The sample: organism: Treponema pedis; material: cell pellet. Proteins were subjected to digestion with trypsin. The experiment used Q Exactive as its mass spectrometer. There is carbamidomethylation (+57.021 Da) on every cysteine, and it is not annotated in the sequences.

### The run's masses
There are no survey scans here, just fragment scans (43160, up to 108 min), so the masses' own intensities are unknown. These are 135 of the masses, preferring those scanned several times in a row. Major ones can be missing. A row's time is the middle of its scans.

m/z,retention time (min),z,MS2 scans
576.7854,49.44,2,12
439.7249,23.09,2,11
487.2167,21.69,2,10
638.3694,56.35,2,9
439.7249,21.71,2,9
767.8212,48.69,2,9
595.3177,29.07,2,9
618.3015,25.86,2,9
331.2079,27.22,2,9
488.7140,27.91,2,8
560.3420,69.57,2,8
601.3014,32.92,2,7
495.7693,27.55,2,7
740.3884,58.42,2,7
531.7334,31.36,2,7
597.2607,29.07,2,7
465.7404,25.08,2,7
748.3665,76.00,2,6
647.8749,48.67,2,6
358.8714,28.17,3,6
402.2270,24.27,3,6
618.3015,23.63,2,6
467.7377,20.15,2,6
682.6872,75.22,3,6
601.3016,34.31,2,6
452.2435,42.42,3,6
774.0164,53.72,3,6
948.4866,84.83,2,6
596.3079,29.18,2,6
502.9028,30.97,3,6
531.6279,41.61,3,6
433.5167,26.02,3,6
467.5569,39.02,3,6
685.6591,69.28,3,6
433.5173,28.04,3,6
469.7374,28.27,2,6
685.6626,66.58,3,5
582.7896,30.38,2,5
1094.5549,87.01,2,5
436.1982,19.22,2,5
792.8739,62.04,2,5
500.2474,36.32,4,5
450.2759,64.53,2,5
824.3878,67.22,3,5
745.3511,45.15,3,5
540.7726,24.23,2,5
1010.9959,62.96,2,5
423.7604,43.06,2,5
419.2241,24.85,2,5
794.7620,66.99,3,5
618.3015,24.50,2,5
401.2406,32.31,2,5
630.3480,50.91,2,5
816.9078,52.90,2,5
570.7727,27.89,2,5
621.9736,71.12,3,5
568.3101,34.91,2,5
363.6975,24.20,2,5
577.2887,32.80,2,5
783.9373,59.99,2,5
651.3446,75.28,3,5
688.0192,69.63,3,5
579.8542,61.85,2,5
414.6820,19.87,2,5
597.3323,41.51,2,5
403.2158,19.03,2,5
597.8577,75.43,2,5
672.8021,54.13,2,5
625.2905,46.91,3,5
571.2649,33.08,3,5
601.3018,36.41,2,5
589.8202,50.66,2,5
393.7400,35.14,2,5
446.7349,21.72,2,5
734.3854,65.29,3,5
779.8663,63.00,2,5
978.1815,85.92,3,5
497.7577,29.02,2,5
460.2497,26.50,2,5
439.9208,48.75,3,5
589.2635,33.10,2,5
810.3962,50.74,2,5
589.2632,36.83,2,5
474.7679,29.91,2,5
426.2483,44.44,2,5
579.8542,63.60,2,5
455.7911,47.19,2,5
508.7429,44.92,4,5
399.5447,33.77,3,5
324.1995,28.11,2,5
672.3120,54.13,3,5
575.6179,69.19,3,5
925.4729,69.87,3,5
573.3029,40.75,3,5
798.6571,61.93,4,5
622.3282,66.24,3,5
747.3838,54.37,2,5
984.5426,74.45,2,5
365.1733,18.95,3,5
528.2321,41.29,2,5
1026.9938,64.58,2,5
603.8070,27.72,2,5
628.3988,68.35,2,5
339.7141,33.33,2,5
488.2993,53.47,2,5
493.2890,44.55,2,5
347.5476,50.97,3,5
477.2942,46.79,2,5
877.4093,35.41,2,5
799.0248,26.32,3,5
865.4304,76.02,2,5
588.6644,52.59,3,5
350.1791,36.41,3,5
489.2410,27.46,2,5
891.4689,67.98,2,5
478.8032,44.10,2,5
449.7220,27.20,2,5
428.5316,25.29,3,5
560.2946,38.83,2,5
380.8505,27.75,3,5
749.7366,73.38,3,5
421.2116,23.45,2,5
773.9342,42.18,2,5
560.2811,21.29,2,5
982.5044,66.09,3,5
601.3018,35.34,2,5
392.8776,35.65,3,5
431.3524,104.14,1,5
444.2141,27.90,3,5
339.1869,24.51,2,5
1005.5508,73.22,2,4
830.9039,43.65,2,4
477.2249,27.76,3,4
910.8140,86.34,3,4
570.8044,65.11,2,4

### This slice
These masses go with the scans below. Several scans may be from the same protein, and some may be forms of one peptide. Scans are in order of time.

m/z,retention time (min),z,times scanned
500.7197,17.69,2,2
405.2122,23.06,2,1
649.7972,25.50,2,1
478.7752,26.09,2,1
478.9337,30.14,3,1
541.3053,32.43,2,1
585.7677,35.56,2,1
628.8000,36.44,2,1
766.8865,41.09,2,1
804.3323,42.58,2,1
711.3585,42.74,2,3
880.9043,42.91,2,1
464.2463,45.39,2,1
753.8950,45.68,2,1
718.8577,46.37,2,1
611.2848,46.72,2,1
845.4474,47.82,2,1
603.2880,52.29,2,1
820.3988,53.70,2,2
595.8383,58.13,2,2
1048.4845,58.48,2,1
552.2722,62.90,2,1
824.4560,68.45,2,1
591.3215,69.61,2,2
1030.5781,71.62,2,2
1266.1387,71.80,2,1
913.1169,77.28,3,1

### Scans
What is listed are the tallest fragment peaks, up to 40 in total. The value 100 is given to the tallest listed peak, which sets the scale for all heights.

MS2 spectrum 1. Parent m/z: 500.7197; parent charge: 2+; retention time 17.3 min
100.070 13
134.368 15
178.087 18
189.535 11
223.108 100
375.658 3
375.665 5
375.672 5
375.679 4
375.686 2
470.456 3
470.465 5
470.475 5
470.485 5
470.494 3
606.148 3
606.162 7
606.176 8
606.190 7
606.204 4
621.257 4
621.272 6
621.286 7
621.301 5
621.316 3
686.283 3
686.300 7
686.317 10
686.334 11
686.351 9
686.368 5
Assigned peaks: [(621.286, "y5"), (375.672, "y6²⁺ +E"), (223.108, "a2")]
Best candidate: SYEDDMLK
Posterior probability: 35%
Other possibilities: something unlisted 65%
Source protein: ATP/GTP-binding protein (TPE_2657, S6A984, Treponema pedis), if the peptide is right

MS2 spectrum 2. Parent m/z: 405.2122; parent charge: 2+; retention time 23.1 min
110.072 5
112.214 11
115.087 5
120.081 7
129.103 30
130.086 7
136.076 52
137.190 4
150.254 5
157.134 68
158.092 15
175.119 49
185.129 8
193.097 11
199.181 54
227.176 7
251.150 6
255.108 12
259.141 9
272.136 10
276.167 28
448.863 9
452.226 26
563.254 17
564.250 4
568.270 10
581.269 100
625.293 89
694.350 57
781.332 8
Assigned peaks: [(175.119, "y1 +R"), (276.167, "y2 +T"), (568.270, "y4 +YE"), (625.293, "y5 +G"), (185.129, "b2 +AL"), (158.092, "y1-NH3"), (259.141, "y2-NH3"), (157.134, "a2"), (136.076, "imm Y")]
Best candidate: ALGYETR
Posterior probability: 95%
Source protein: DNA-directed RNA polymerase subunit beta (rpoB, A0AA87NM94, Treponema medium)

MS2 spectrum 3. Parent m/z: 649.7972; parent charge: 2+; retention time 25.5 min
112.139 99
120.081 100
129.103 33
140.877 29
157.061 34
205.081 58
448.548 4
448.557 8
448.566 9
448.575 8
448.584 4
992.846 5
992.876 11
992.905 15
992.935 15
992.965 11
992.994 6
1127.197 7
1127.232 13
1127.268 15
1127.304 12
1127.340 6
Assigned peaks: [(205.081, "y2 +DA"), (120.081, "imm F")]
Best candidate: KVSGGESAGFSSDA
Posterior probability: 60%
Other possibilities: something unlisted 40%
Source protein: Lipopolysaccharide assembly protein A domain-containing protein (TPE_1455, S5ZUS4, Treponema pedis), if the peptide is right

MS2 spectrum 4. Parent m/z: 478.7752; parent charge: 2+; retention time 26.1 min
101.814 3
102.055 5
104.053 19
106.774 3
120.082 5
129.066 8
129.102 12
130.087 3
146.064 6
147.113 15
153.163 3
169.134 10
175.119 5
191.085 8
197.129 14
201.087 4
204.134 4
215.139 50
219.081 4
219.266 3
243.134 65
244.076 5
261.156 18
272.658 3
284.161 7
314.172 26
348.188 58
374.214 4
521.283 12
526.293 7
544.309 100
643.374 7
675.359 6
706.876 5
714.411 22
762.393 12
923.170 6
Assigned peaks: [(147.113, "y1 +K"), (204.134, "y2 +G"), (261.156, "y3 +G"), (348.188, "y4 +S"), (544.309, "y6 +PV"), (272.658, "y6²⁺"), (643.374, "y7 +V"), (714.411, "y8 +A"), (243.134, "b2 +IE"), (314.172, "b3 +A"), (129.102, "y1-H2O"), (130.087, "y1-NH3"), (526.293, "y6-H2O"), (215.139, "a2"), (169.134, "internal-VP-CO"), (197.129, "internal-VP"), (201.087, "internal-EA"), (284.161, "internal-PVS"), (102.055, "imm E")]
Best candidate: IEAVPVSGGK
Posterior probability: 99%
Source protein: Outer membrane lipoprotein carrier protein LolA (TPE_0977, S5ZZ41, Treponema pedis)

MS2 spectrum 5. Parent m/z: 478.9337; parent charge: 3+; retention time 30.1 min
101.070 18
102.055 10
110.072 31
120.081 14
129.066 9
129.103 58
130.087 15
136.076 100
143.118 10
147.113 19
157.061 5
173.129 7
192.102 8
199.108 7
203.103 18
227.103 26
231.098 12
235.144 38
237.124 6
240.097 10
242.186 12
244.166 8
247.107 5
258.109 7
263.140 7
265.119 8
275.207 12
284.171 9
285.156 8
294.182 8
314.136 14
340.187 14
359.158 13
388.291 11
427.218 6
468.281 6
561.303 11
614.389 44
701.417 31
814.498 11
Assigned peaks: [(147.113, "y1 +K"), (275.207, "y2 +K"), (388.291, "y3 +L"), (614.389, "y5 +PE"), (701.417, "y6 +S"), (814.498, "y7 +I"), (263.140, "b2 +VY"), (129.103, "y1-H2O"), (130.087, "y1-NH3"), (235.144, "a2"), (199.108, "internal-PE-CO"), (203.103, "internal-TE-CO"), (227.103, "internal-PE"), (231.098, "internal-TE"), (237.124, "internal-YT-CO"), (240.097, "internal-EQ-H2O"), (242.186, "internal-LK"), (247.107, "internal-YT-H2O"), (258.109, "internal-EQ"), (265.119, "internal-YT"), (314.136, "internal-SPE"), (340.187, "internal-PEL"), (359.158, "internal-TEQ"), (427.218, "internal-ISPE"), (468.281, "internal-PELK"), (101.070, "imm Q"), (102.055, "imm E"), (136.076, "imm Y")]
Best candidate: VYTEQISPELKK
Posterior probability: 99%
Source protein: Large ribosomal subunit protein uL5 (rplE, S6A979, Treponema pedis)

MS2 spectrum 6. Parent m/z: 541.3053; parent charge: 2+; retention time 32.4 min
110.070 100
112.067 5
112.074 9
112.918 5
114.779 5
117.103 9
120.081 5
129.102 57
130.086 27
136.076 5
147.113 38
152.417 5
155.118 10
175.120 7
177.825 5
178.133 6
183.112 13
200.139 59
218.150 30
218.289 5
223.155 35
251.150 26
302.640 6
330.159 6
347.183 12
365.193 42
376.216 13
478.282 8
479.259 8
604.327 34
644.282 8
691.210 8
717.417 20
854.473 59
Assigned peaks: [(147.113, "y1 +K"), (218.150, "y2 +A"), (376.216, "y4 +GT"), (604.327, "y6 +LD"), (717.417, "y7 +I"), (854.473, "y8 +H"), (365.193, "b3 +NIH"), (478.282, "b4 +I"), (129.102, "y1-H2O"), (130.086, "y1-NH3"), (347.183, "b3-H2O"), (200.139, "a2"), (223.155, "internal-IH-CO"), (251.150, "internal-IH"), (479.259, "internal-HILD"), (110.070, "imm H")]
Best candidate: NIHILDGTAK
Posterior probability: 99%
Source protein: Glucosamine-6-phosphate deaminase (nagB, S6A2Z1, Treponema pedis)

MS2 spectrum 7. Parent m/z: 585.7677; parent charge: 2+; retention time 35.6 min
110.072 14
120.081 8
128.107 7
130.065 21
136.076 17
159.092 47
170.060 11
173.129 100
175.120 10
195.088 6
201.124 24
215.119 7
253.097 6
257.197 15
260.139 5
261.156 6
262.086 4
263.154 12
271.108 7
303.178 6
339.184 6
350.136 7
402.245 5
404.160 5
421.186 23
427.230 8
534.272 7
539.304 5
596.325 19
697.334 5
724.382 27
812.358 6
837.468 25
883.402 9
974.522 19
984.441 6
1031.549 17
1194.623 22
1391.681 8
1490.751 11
Assigned peaks: [(261.156, "y2 +NK"), (421.186, "y3 +C"), (534.272, "y4 +I"), (697.334, "y5 +Y"), (812.358, "y6 +D"), (883.402, "y7 +A"), (984.441, "y8 +T"), (404.160, "y3-NH3"), (260.139, "a2"), (350.136, "internal-ADY"), (136.076, "imm Y"), (159.092, "imm W")]
Best candidate: WTADYICNK
Posterior probability: 99%
Source protein: Glucosamine-6-phosphate deaminase (nagB, S6A2Z1, Treponema pedis)
Probably co-isolated: SIVNM(ox)YGHLQGHVQR, charge 3, m/z 585.63; its peaks: y1 175.120, b2 201.124, y2 303.178, y3 402.245, y4 539.304, y5 596.325, y6 724.382, y7 837.468, y8 974.522, y9 1031.549

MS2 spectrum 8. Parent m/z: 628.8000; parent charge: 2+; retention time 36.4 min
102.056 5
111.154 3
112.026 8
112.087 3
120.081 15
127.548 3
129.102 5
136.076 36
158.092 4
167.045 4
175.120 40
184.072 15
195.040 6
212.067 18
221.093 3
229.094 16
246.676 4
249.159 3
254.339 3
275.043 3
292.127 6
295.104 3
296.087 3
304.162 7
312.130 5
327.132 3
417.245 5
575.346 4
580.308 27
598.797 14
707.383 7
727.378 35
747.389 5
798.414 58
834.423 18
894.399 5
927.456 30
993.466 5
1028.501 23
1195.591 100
Assigned peaks: [(175.120, "y1 +R"), (304.162, "y2 +E"), (417.245, "y3 +I"), (580.308, "y4 +Y"), (727.378, "y5 +F"), (798.414, "y6 +A"), (927.456, "y7 +E"), (1028.501, "y8 +T"), (229.094, "b2 +NN"), (158.092, "y1-NH3"), (212.067, "b2-NH3"), (312.130, "b3-H2O"), (102.056, "imm E"), (112.087, "imm R-NH3"), (120.081, "imm F"), (136.076, "imm Y")]
Best candidate: NNTEAFYIER
Posterior probability: 99%
Source protein: Uncharacterized protein (TPE_2443, S5ZQH7, Treponema pedis)

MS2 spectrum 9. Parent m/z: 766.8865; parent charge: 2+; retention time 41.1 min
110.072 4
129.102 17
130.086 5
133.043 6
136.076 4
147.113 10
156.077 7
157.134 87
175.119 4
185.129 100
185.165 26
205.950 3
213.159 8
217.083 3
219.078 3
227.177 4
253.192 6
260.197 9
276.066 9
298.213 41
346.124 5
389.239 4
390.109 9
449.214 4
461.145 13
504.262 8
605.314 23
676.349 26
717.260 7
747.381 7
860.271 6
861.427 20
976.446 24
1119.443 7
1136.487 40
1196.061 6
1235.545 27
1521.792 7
Assigned peaks: [(147.113, "y1 +K"), (260.197, "y2 +L"), (389.239, "y3 +E"), (504.262, "y4 +D"), (605.314, "y5 +T"), (676.349, "y6 +A"), (747.381, "y7 +A"), (861.427, "y8 +N"), (976.446, "y9 +D"), (1136.487, "y10 +C"), (1235.545, "y11 +V"), (185.129, "b2 +AI"), (298.213, "b3 +I"), (129.102, "y1-H2O"), (130.086, "y1-NH3"), (1119.443, "y10-NH3"), (157.134, "a2"), (185.165, "internal-IV-CO"), (213.159, "internal-IV"), (217.083, "internal-TD"), (276.066, "internal-CD"), (346.124, "internal-TDE"), (390.109, "internal-CDN"), (461.145, "internal-CDNA"), (133.043, "imm C(cam)")]
Best candidate: AIIVCDNAATDELK
Posterior probability: 99%
Source protein: Glucosamine-6-phosphate deaminase (nagB, S6A2Z1, Treponema pedis)

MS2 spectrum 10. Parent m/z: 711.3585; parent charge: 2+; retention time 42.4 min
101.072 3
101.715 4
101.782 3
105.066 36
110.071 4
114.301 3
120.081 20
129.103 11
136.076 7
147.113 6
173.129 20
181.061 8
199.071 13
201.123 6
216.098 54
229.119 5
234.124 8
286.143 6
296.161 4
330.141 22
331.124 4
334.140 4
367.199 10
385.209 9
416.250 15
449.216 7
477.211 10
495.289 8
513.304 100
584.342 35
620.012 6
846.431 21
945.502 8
Assigned peaks: [(147.113, "y1 +K"), (416.250, "y4 +PTA"), (513.304, "y5 +P"), (584.342, "y6 +A"), (846.431, "y8 +FD"), (945.502, "y9 +V"), (216.098, "b2 +SQ"), (330.141, "b3 +N"), (477.211, "b4 +F"), (129.103, "y1-H2O"), (201.123, "y2-NH3"), (495.289, "y5-H2O"), (199.071, "b2-NH3"), (449.216, "a4"), (296.161, "internal-PPT"), (334.140, "internal-FDA"), (367.199, "internal-APPT"), (101.072, "imm Q"), (120.081, "imm F")]
Best candidate: SQNFVFDAPPTAK
Posterior probability: 99%
Source protein: Outer membrane lipoprotein carrier protein LolA (TPE_0977, S5ZZ41, Treponema pedis)

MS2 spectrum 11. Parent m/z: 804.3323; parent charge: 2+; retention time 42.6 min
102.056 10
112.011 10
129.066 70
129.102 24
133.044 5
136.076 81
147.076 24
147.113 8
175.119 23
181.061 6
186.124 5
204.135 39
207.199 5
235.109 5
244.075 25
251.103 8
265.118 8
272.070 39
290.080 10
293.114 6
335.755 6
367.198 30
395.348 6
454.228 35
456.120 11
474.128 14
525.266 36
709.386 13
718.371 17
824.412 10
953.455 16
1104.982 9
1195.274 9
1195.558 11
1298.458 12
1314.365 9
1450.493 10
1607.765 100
Assigned peaks: [(147.113, "y1 +K"), (204.135, "y2 +G"), (367.198, "y3 +Y"), (454.228, "y4 +S"), (525.266, "y5 +A"), (709.386, "y7 +AI"), (824.412, "y8 +D"), (953.455, "y9 +E"), (290.080, "b2 +EC"), (129.102, "y1-H2O"), (186.124, "y2-H2O"), (272.070, "b2-H2O"), (474.128, "b4-H2O"), (102.056, "a1"), (251.103, "internal-SY"), (265.118, "internal-YE-CO"), (293.114, "internal-YE"), (133.044, "imm C(cam)"), (136.076, "imm Y")]
Best candidate: ECSDYEDAIASYGK
Posterior probability: 99%
Source protein: Glucosamine-6-phosphate deaminase (nagB, S6A2Z1, Treponema pedis)

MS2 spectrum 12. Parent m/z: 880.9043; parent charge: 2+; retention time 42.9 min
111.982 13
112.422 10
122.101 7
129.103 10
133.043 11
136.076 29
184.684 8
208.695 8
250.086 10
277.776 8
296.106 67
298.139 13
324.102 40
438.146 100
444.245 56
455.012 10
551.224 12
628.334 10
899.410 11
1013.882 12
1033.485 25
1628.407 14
Assigned peaks: [(444.245, "y4"), (324.102, "b2 +CY"), (438.146, "b3 +N"), (551.224, "b4 +L"), (129.103, "y1-H2O"), (628.334, "y6-CH4SO"), (133.043, "a1"), (296.106, "a2"), (298.139, "internal-PAE"), (136.076, "imm Y")]
Best candidate: CYNLIAGYNTM(ox)PAEK
Posterior probability: 90%
Source protein: DUF3784 domain-containing protein (TPE_0920, S6A3B6, Treponema pedis)

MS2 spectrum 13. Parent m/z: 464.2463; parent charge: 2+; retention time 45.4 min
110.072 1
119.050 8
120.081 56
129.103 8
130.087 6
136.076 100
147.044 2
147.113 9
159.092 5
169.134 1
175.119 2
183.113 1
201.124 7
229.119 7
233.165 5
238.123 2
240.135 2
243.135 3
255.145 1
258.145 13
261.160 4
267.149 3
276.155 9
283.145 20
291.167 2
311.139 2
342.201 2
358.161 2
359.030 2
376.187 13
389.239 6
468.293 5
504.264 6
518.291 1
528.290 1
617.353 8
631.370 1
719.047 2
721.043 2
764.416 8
Assigned peaks: [(147.113, "y1 +K"), (276.155, "y2 +E"), (389.239, "y3 +I"), (504.264, "y4 +D"), (617.353, "y5 +L"), (764.416, "y6 +F"), (311.139, "b2 +YF"), (129.103, "y1-H2O"), (130.087, "y1-NH3"), (258.145, "y2-H2O"), (283.145, "a2"), (201.124, "internal-LD-CO"), (229.119, "internal-LD"), (233.165, "internal-FL-CO"), (243.135, "internal-IE"), (261.160, "internal-FL"), (342.201, "internal-LDI"), (358.161, "internal-DIE"), (376.187, "internal-FLD"), (120.081, "imm F"), (136.076, "imm Y")]
Best candidate: YFLDIEK
Posterior probability: 99%
Source protein: Glucosamine-6-phosphate deaminase (nagB, S6A2Z1, Treponema pedis)

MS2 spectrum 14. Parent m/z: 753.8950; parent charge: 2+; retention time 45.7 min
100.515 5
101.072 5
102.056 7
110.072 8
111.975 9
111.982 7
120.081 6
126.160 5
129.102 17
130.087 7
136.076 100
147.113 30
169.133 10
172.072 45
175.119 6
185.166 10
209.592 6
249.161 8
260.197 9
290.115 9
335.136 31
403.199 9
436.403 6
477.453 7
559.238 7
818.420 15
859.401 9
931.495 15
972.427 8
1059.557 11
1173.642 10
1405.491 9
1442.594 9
Assigned peaks: [(147.113, "y1 +K"), (260.197, "y2 +I"), (818.420, "y7"), (172.072, "b2 +GN"), (335.136, "b3 +Y"), (129.102, "y1-H2O"), (130.087, "y1-NH3"), (101.072, "imm Q"), (102.056, "imm E"), (136.076, "imm Y")]
Best candidate: GNYLQISQDEVIK
Posterior probability: 99%
Source protein: Lipoprotein (TPE_0421, S5ZK25, Treponema pedis)

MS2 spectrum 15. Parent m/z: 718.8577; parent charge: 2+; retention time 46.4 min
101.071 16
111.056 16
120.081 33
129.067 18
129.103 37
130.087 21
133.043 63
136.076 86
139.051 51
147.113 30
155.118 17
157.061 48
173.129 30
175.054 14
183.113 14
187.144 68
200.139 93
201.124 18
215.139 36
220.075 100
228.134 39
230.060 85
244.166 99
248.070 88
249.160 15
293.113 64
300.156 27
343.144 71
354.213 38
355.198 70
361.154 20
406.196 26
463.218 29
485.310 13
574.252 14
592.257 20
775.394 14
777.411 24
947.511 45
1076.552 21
Assigned peaks: [(147.113, "y1 +K"), (244.166, "y2 +P"), (485.310, "y4 +IQ"), (777.411, "y6 +YE"), (947.511, "y8 +GL"), (1076.552, "y9 +E"), (248.070, "b2 +CS"), (361.154, "b3 +I"), (129.103, "y1-H2O"), (130.087, "y1-NH3"), (354.213, "y3-H2O"), (355.198, "y3-NH3"), (230.060, "b2-H2O"), (343.144, "b3-H2O"), (133.043, "a1"), (220.075, "a2"), (173.129, "internal-SI-CO"), (183.113, "internal-SI-H2O"), (201.124, "internal-SI"), (293.113, "internal-YE"), (300.156, "internal-IEG"), (406.196, "internal-LYE"), (463.218, "internal-EGLY"), (101.071, "imm Q"), (136.076, "imm Y")]
Best candidate: CSIEGLYEIQPK
Posterior probability: 99%
Source protein: dTDP-4-dehydrorhamnose 3,5-epimerase (rfbC, S5ZJJ3, Treponema pedis)

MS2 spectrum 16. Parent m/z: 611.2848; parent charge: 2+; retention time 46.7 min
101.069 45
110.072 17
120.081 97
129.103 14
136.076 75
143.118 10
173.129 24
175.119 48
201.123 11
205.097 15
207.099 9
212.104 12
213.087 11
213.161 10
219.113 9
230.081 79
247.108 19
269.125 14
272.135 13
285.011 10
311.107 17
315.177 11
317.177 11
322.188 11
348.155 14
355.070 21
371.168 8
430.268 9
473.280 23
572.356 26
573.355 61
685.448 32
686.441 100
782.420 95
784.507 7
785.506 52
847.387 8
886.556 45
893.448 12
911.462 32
Assigned peaks: [(175.119, "y1 +R"), (322.188, "y2 +F"), (782.420, "y6"), (911.462, "y7 +E"), (311.107, "b2 +YM(ox)"), (893.448, "y7-H2O"), (247.108, "b2-CH4SO"), (348.155, "internal-PYS"), (120.081, "imm F"), (136.076, "imm Y")]
Best candidate: YM(ox)EPYSIFR
Posterior probability: 99%
Source protein: Lipoprotein signal peptidase (lspA, S5ZWK0, Treponema pedis)

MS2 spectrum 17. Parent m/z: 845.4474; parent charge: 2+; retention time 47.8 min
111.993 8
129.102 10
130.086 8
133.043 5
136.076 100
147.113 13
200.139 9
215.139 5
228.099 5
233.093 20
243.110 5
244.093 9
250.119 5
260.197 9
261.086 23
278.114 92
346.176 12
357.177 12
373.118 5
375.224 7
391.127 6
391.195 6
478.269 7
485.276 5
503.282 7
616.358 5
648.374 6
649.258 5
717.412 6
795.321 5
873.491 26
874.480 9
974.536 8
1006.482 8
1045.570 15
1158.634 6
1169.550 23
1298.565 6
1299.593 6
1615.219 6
Assigned peaks: [(147.113, "y1 +K"), (478.269, "y4 +SLM"), (648.374, "y6 +GL"), (873.491, "y8 +PQ"), (974.536, "y9 +T"), (1045.570, "y10 +A"), (129.102, "y1-H2O"), (130.086, "y1-NH3"), (228.099, "b3-H2O")]
Best candidate: SSAGGTALATPQGLSLMK
Posterior probability: 90%
Source protein: Outer membrane lipoprotein carrier protein LolA (TPE_0977, S5ZZ41, Treponema pedis)
Probably co-isolated: YNIEYCETLQDIK, charge 2, m/z 844.90; its peaks: y2 260.197, b2 278.114, y3 375.224, b3 391.195, y4 503.282, y6 717.412, y8 1006.482, y9 1169.550

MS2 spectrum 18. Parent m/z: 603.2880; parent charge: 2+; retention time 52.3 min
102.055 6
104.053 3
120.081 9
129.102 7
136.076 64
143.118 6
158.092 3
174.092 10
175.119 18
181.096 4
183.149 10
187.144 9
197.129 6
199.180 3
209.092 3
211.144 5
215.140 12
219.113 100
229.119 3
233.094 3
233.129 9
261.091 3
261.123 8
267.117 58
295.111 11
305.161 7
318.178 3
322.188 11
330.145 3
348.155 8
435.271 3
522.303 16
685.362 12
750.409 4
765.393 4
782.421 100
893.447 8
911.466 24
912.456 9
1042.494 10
Compared with scan 16, the neutral mass is about 15.99 Da lighter. Shared peaks include scan 16's y1, y2, y6 and y7. Moved by the same mass: scan 16's b2 to 295.111.
Assigned peaks: [(175.119, "y1 +R"), (322.188, "y2 +F"), (435.271, "y3 +I"), (522.303, "y4 +S"), (685.362, "y5 +Y"), (782.421, "y6 +P"), (911.466, "y7 +E"), (1042.494, "y8 +M"), (295.111, "b2 +YM"), (158.092, "y1-NH3"), (305.161, "y2-NH3"), (765.393, "y6-NH3"), (893.447, "y7-H2O"), (267.117, "a2"), (233.094, "internal-ME-CO"), (233.129, "internal-PY-CO"), (261.091, "internal-ME"), (261.123, "internal-PY"), (330.145, "internal-PYS-H2O"), (348.155, "internal-PYS"), (102.055, "imm E"), (104.053, "imm M"), (120.081, "imm F"), (136.076, "imm Y")]
Best candidate: YMEPYSIFR
Posterior probability: 99%
Source protein: Lipoprotein signal peptidase (lspA, S5ZWK0, Treponema pedis)

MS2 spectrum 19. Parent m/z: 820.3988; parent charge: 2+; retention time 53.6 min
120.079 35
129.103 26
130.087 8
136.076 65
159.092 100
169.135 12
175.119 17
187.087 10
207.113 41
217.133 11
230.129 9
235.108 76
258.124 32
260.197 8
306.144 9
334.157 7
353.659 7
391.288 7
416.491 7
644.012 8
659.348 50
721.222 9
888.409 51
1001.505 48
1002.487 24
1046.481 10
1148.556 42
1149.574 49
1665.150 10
Assigned peaks: [(175.119, "y1 +R"), (659.348, "y5"), (888.409, "y7 +ND"), (1001.505, "y8 +I"), (1148.556, "y9 +F"), (235.108, "b2 +YA"), (306.144, "b3 +A"), (207.113, "a2"), (230.129, "internal-AW-CO"), (258.124, "internal-AW"), (334.157, "internal-WF"), (120.079, "imm F"), (136.076, "imm Y"), (159.092, "imm W")]
Best candidate: YAAWFINDQENIR
Posterior probability: 99%
Source protein: Uncharacterized protein (TPE_2443, S5ZQH7, Treponema pedis)

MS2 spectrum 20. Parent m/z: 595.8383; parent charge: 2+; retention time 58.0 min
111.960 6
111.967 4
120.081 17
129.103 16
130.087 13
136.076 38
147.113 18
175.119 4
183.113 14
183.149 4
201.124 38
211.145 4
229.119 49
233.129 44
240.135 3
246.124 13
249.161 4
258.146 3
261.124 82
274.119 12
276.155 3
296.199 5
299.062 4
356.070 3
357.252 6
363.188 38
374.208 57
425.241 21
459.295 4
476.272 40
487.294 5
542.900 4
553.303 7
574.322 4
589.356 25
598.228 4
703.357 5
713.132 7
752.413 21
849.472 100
Assigned peaks: [(147.113, "y1 +K"), (276.155, "y2 +E"), (363.188, "y3 +S"), (476.272, "y4 +L"), (589.356, "y5 +I"), (752.413, "y6 +Y"), (849.472, "y7 +P"), (425.241, "y7²⁺"), (229.119, "b2 +LD"), (129.103, "y1-H2O"), (130.087, "y1-NH3"), (258.146, "y2-H2O"), (201.124, "a2"), (183.149, "internal-IP-CO"), (211.145, "internal-IP"), (233.129, "internal-PY-CO"), (261.124, "internal-PY"), (374.208, "internal-IPY"), (487.294, "internal-IPYI"), (574.322, "internal-PYILS"), (136.076, "imm Y")]
Best candidate: LDIPYILSEK
Posterior probability: 99%
Source protein: dTDP-4-dehydrorhamnose 3,5-epimerase (rfbC, S5ZJJ3, Treponema pedis)

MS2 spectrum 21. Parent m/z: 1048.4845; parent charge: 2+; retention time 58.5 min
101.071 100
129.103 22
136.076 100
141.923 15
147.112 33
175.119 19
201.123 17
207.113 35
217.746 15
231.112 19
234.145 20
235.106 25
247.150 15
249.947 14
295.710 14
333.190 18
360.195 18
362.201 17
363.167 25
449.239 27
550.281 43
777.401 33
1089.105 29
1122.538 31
Assigned peaks: [(147.112, "y1 +K"), (234.145, "y2 +S"), (362.201, "y4 +GA"), (449.239, "y5 +S"), (550.281, "y6 +T"), (777.401, "y8 +NI"), (1122.538, "y11 +VDM"), (235.106, "b2 +YA"), (363.167, "b3 +Q"), (129.103, "y1-H2O"), (207.113, "a2"), (101.071, "imm Q"), (136.076, "imm Y")]
Best candidate: YAQFSDYVVDMNITSGASK
Posterior probability: 99%
Source protein: Outer membrane lipoprotein carrier protein LolA (TPE_0977, S5ZZ41, Treponema pedis)

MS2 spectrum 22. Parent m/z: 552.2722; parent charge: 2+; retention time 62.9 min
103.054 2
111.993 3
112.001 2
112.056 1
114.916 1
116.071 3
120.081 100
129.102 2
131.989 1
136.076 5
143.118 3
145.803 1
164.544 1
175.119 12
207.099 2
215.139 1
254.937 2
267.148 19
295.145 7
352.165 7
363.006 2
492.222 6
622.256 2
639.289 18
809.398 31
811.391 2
Assigned peaks: [(175.119, "y1 +R"), (492.222, "y4 +GME"), (639.289, "y5 +F"), (809.398, "y7 +GI"), (295.145, "b2 +FF"), (352.165, "b3 +G"), (622.256, "y5-NH3"), (267.148, "a2"), (120.081, "imm F")]
Best candidate: FFGIFGMER
Posterior probability: 99%
Source protein: Lipoprotein signal peptidase (lspA, S5ZWK0, Treponema pedis)

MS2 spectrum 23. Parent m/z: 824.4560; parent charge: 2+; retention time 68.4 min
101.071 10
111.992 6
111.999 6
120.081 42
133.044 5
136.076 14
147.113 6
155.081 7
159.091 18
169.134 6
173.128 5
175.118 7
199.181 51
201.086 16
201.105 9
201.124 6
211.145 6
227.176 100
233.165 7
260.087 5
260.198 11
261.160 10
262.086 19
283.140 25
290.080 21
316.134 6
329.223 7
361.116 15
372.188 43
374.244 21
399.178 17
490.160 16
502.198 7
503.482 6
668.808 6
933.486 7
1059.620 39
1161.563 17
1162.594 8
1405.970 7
Assigned peaks: [(147.113, "y1 +K"), (260.198, "y2 +L"), (933.486, "y9"), (227.176, "b2 +IL"), (374.244, "b3 +F"), (199.181, "a2"), (316.134, "internal-PMS"), (502.198, "internal-PMSAD"), (120.081, "imm F")]
Best candidate: ILFLPMSADESAILK
Posterior probability: 80%
Other possibilities: something unlisted 20%
Source protein: Uncharacterized protein (TPE_2443, S5ZQH7, Treponema pedis), if the peptide is right

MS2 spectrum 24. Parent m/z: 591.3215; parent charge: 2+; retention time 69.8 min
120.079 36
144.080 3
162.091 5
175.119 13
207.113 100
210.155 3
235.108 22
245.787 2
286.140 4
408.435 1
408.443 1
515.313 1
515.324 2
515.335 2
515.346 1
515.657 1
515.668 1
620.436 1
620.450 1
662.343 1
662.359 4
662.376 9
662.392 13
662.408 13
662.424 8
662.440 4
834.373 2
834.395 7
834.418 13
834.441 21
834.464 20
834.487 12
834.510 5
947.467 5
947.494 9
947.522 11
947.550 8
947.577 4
Assigned peaks: [(175.119, "y1 +R"), (515.335, "y4 +LNL"), (662.392, "y5 +F"), (834.441, "y7 +GD"), (947.522, "y8 +L"), (235.108, "b2 +SF"), (207.113, "a2"), (286.140, "internal-LGD"), (120.079, "imm F")]
Best candidate: SFLGDFLNLR
Posterior probability: 99%
Source protein: Lipoprotein signal peptidase (lspA, S5ZWK0, Treponema pedis)

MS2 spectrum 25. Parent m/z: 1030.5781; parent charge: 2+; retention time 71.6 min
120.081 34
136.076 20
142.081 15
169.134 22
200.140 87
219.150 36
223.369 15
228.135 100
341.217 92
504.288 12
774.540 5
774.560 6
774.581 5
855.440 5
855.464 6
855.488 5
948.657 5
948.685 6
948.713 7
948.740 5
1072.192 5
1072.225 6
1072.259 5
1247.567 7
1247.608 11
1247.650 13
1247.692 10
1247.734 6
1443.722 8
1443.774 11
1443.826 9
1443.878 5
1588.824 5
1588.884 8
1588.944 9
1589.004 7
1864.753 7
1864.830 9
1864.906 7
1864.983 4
Assigned peaks: [(1247.650, "y12"), (1443.774, "y14 +PV"), (228.135, "b2 +NI"), (341.217, "b3 +L"), (504.288, "b4 +Y"), (200.140, "a2"), (120.081, "imm F"), (136.076, "imm Y")]
Best candidate: NILYLPVPVNGVEITGFSK
Posterior probability: 90%
Source protein: Uncharacterized protein (TPE_2443, S5ZQH7, Treponema pedis)

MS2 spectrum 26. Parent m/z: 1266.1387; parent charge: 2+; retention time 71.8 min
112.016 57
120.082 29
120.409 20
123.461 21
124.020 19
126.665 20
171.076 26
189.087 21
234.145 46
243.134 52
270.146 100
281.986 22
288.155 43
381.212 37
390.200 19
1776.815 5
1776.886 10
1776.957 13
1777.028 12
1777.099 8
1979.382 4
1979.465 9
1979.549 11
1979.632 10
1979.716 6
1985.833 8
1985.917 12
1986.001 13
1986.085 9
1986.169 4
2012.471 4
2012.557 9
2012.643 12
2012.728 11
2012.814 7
Assigned peaks: none made
Best candidate: unknown

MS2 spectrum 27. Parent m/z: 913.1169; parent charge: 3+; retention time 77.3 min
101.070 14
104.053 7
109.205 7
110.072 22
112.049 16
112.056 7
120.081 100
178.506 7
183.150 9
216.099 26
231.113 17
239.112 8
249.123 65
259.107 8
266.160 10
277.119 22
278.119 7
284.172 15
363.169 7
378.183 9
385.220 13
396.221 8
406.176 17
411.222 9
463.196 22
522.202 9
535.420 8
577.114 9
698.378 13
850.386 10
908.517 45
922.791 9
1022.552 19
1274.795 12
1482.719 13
Assigned peaks: [(284.172, "y2 +HK"), (385.220, "y3 +T"), (698.378, "y6 +AEL"), (908.517, "y8 +PL"), (1022.552, "y9 +N"), (277.119, "b2 +EF"), (266.160, "y2-H2O"), (259.107, "b2-H2O"), (406.176, "b3-H2O"), (463.196, "b4-H2O"), (249.123, "a2"), (216.099, "internal-SQ"), (239.112, "internal-TH"), (396.221, "internal-NPLA"), (411.222, "internal-PLAE"), (522.202, "internal-QFMD"), (101.070, "imm Q"), (104.053, "imm M"), (110.072, "imm H"), (120.081, "imm F")]
Best candidate: EFFGASQLSQFMDQVNPLAELTHK
Posterior probability: 90%
Source protein: DNA-directed RNA polymerase subunit beta (rpoB, A0AA87NM94, Treponema medium)

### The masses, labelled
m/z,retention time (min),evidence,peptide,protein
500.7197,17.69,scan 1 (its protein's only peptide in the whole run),SYEDDMLK (only a guess),"ATP/GTP-binding protein (S6A984), if the peptide is right (rests on one peptide)"
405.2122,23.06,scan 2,ALGYETR,rpoB
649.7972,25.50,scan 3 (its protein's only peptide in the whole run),KVSGGESAGFSSDA (uncertain),"Lipopolysaccharide assembly protein A domain-containing protein (S5ZUS4), if the peptide is right (rests on one peptide)"
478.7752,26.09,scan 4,IEAVPVSGGK,Outer membrane lipoprotein carrier protein LolA (S5ZZ41)
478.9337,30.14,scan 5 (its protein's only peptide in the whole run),VYTEQISPELKK,rplE (rests on one peptide)
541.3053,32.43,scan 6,NIHILDGTAK,nagB
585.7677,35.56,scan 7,WTADYICNK,nagB
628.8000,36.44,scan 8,NNTEAFYIER,Uncharacterized protein (S5ZQH7)
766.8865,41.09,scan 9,AIIVCDNAATDELK,nagB
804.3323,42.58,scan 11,ECSDYEDAIASYGK,nagB
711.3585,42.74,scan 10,SQNFVFDAPPTAK,Outer membrane lipoprotein carrier protein LolA (S5ZZ41)
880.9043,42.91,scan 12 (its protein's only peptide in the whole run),CYNLIAGYNTM(ox)PAEK,DUF3784 domain-containing protein (S6A3B6) (rests on one peptide)
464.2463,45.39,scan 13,YFLDIEK,nagB
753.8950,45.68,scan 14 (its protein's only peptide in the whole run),GNYLQISQDEVIK,Lipoprotein (S5ZK25) (rests on one peptide)
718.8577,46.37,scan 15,CSIEGLYEIQPK,rfbC
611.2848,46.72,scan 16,YM(ox)EPYSIFR,lspA
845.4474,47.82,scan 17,SSAGGTALATPQGLSLMK,Outer membrane lipoprotein carrier protein LolA (S5ZZ41)
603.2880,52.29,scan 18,YMEPYSIFR,lspA
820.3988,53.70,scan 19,YAAWFINDQENIR,Uncharacterized protein (S5ZQH7)
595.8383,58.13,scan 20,LDIPYILSEK,rfbC
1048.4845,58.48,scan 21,YAQFSDYVVDMNITSGASK,Outer membrane lipoprotein carrier protein LolA (S5ZZ41)
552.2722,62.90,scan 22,FFGIFGMER,lspA
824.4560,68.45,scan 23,ILFLPMSADESAILK (uncertain),"Uncharacterized protein (S5ZQH7), if the peptide is right"
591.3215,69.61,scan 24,SFLGDFLNLR,lspA
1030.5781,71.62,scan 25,NILYLPVPVNGVEITGFSK,Uncharacterized protein (S5ZQH7)
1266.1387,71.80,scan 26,unassigned,-
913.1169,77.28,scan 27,EFFGASQLSQFMDQVNPLAELTHK,rpoB

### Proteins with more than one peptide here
- Scans 2 and 27: 2 peptides of DNA-directed RNA polymerase subunit beta (rpoB, A0AA87NM94, Treponema medium). These scans cover residues 204-210 and 461-484 of its 1165 residues.
- Scans 4, 10, 17 and 21: 4 peptides of Outer membrane lipoprotein carrier protein LolA (TPE_0977, S5ZZ41, Treponema pedis). These scans cover residues 67-85, 135-152, 207-216 and 232-244 of its 253 residues.
- Scans 6, 7, 9, 11 and 13: 5 peptides of Glucosamine-6-phosphate deaminase (nagB, S6A2Z1, Treponema pedis). These scans cover residues 15-23, 103-112, 117-130, 235-248 and 254-260 of its 263 residues.
- Scans 8, 19 and 25: 3 peptides of Uncharacterized protein (TPE_2443, S5ZQH7, Treponema pedis). These scans cover residues 96-108, 128-137 and 330-348 of its 485 residues. Scan 23 may belong here too.
- Scans 15 and 20: 2 peptides of dTDP-4-dehydrorhamnose 3,5-epimerase (rfbC, S5ZJJ3, Treponema pedis). These scans cover residues 8-19 and 160-169 of its 180 residues.
- Scans 16, 18, 22 and 24: 3 peptides of Lipoprotein signal peptidase (lspA, S5ZWK0, Treponema pedis). These scans cover residues 31-49 and 131-139 of its 182 residues.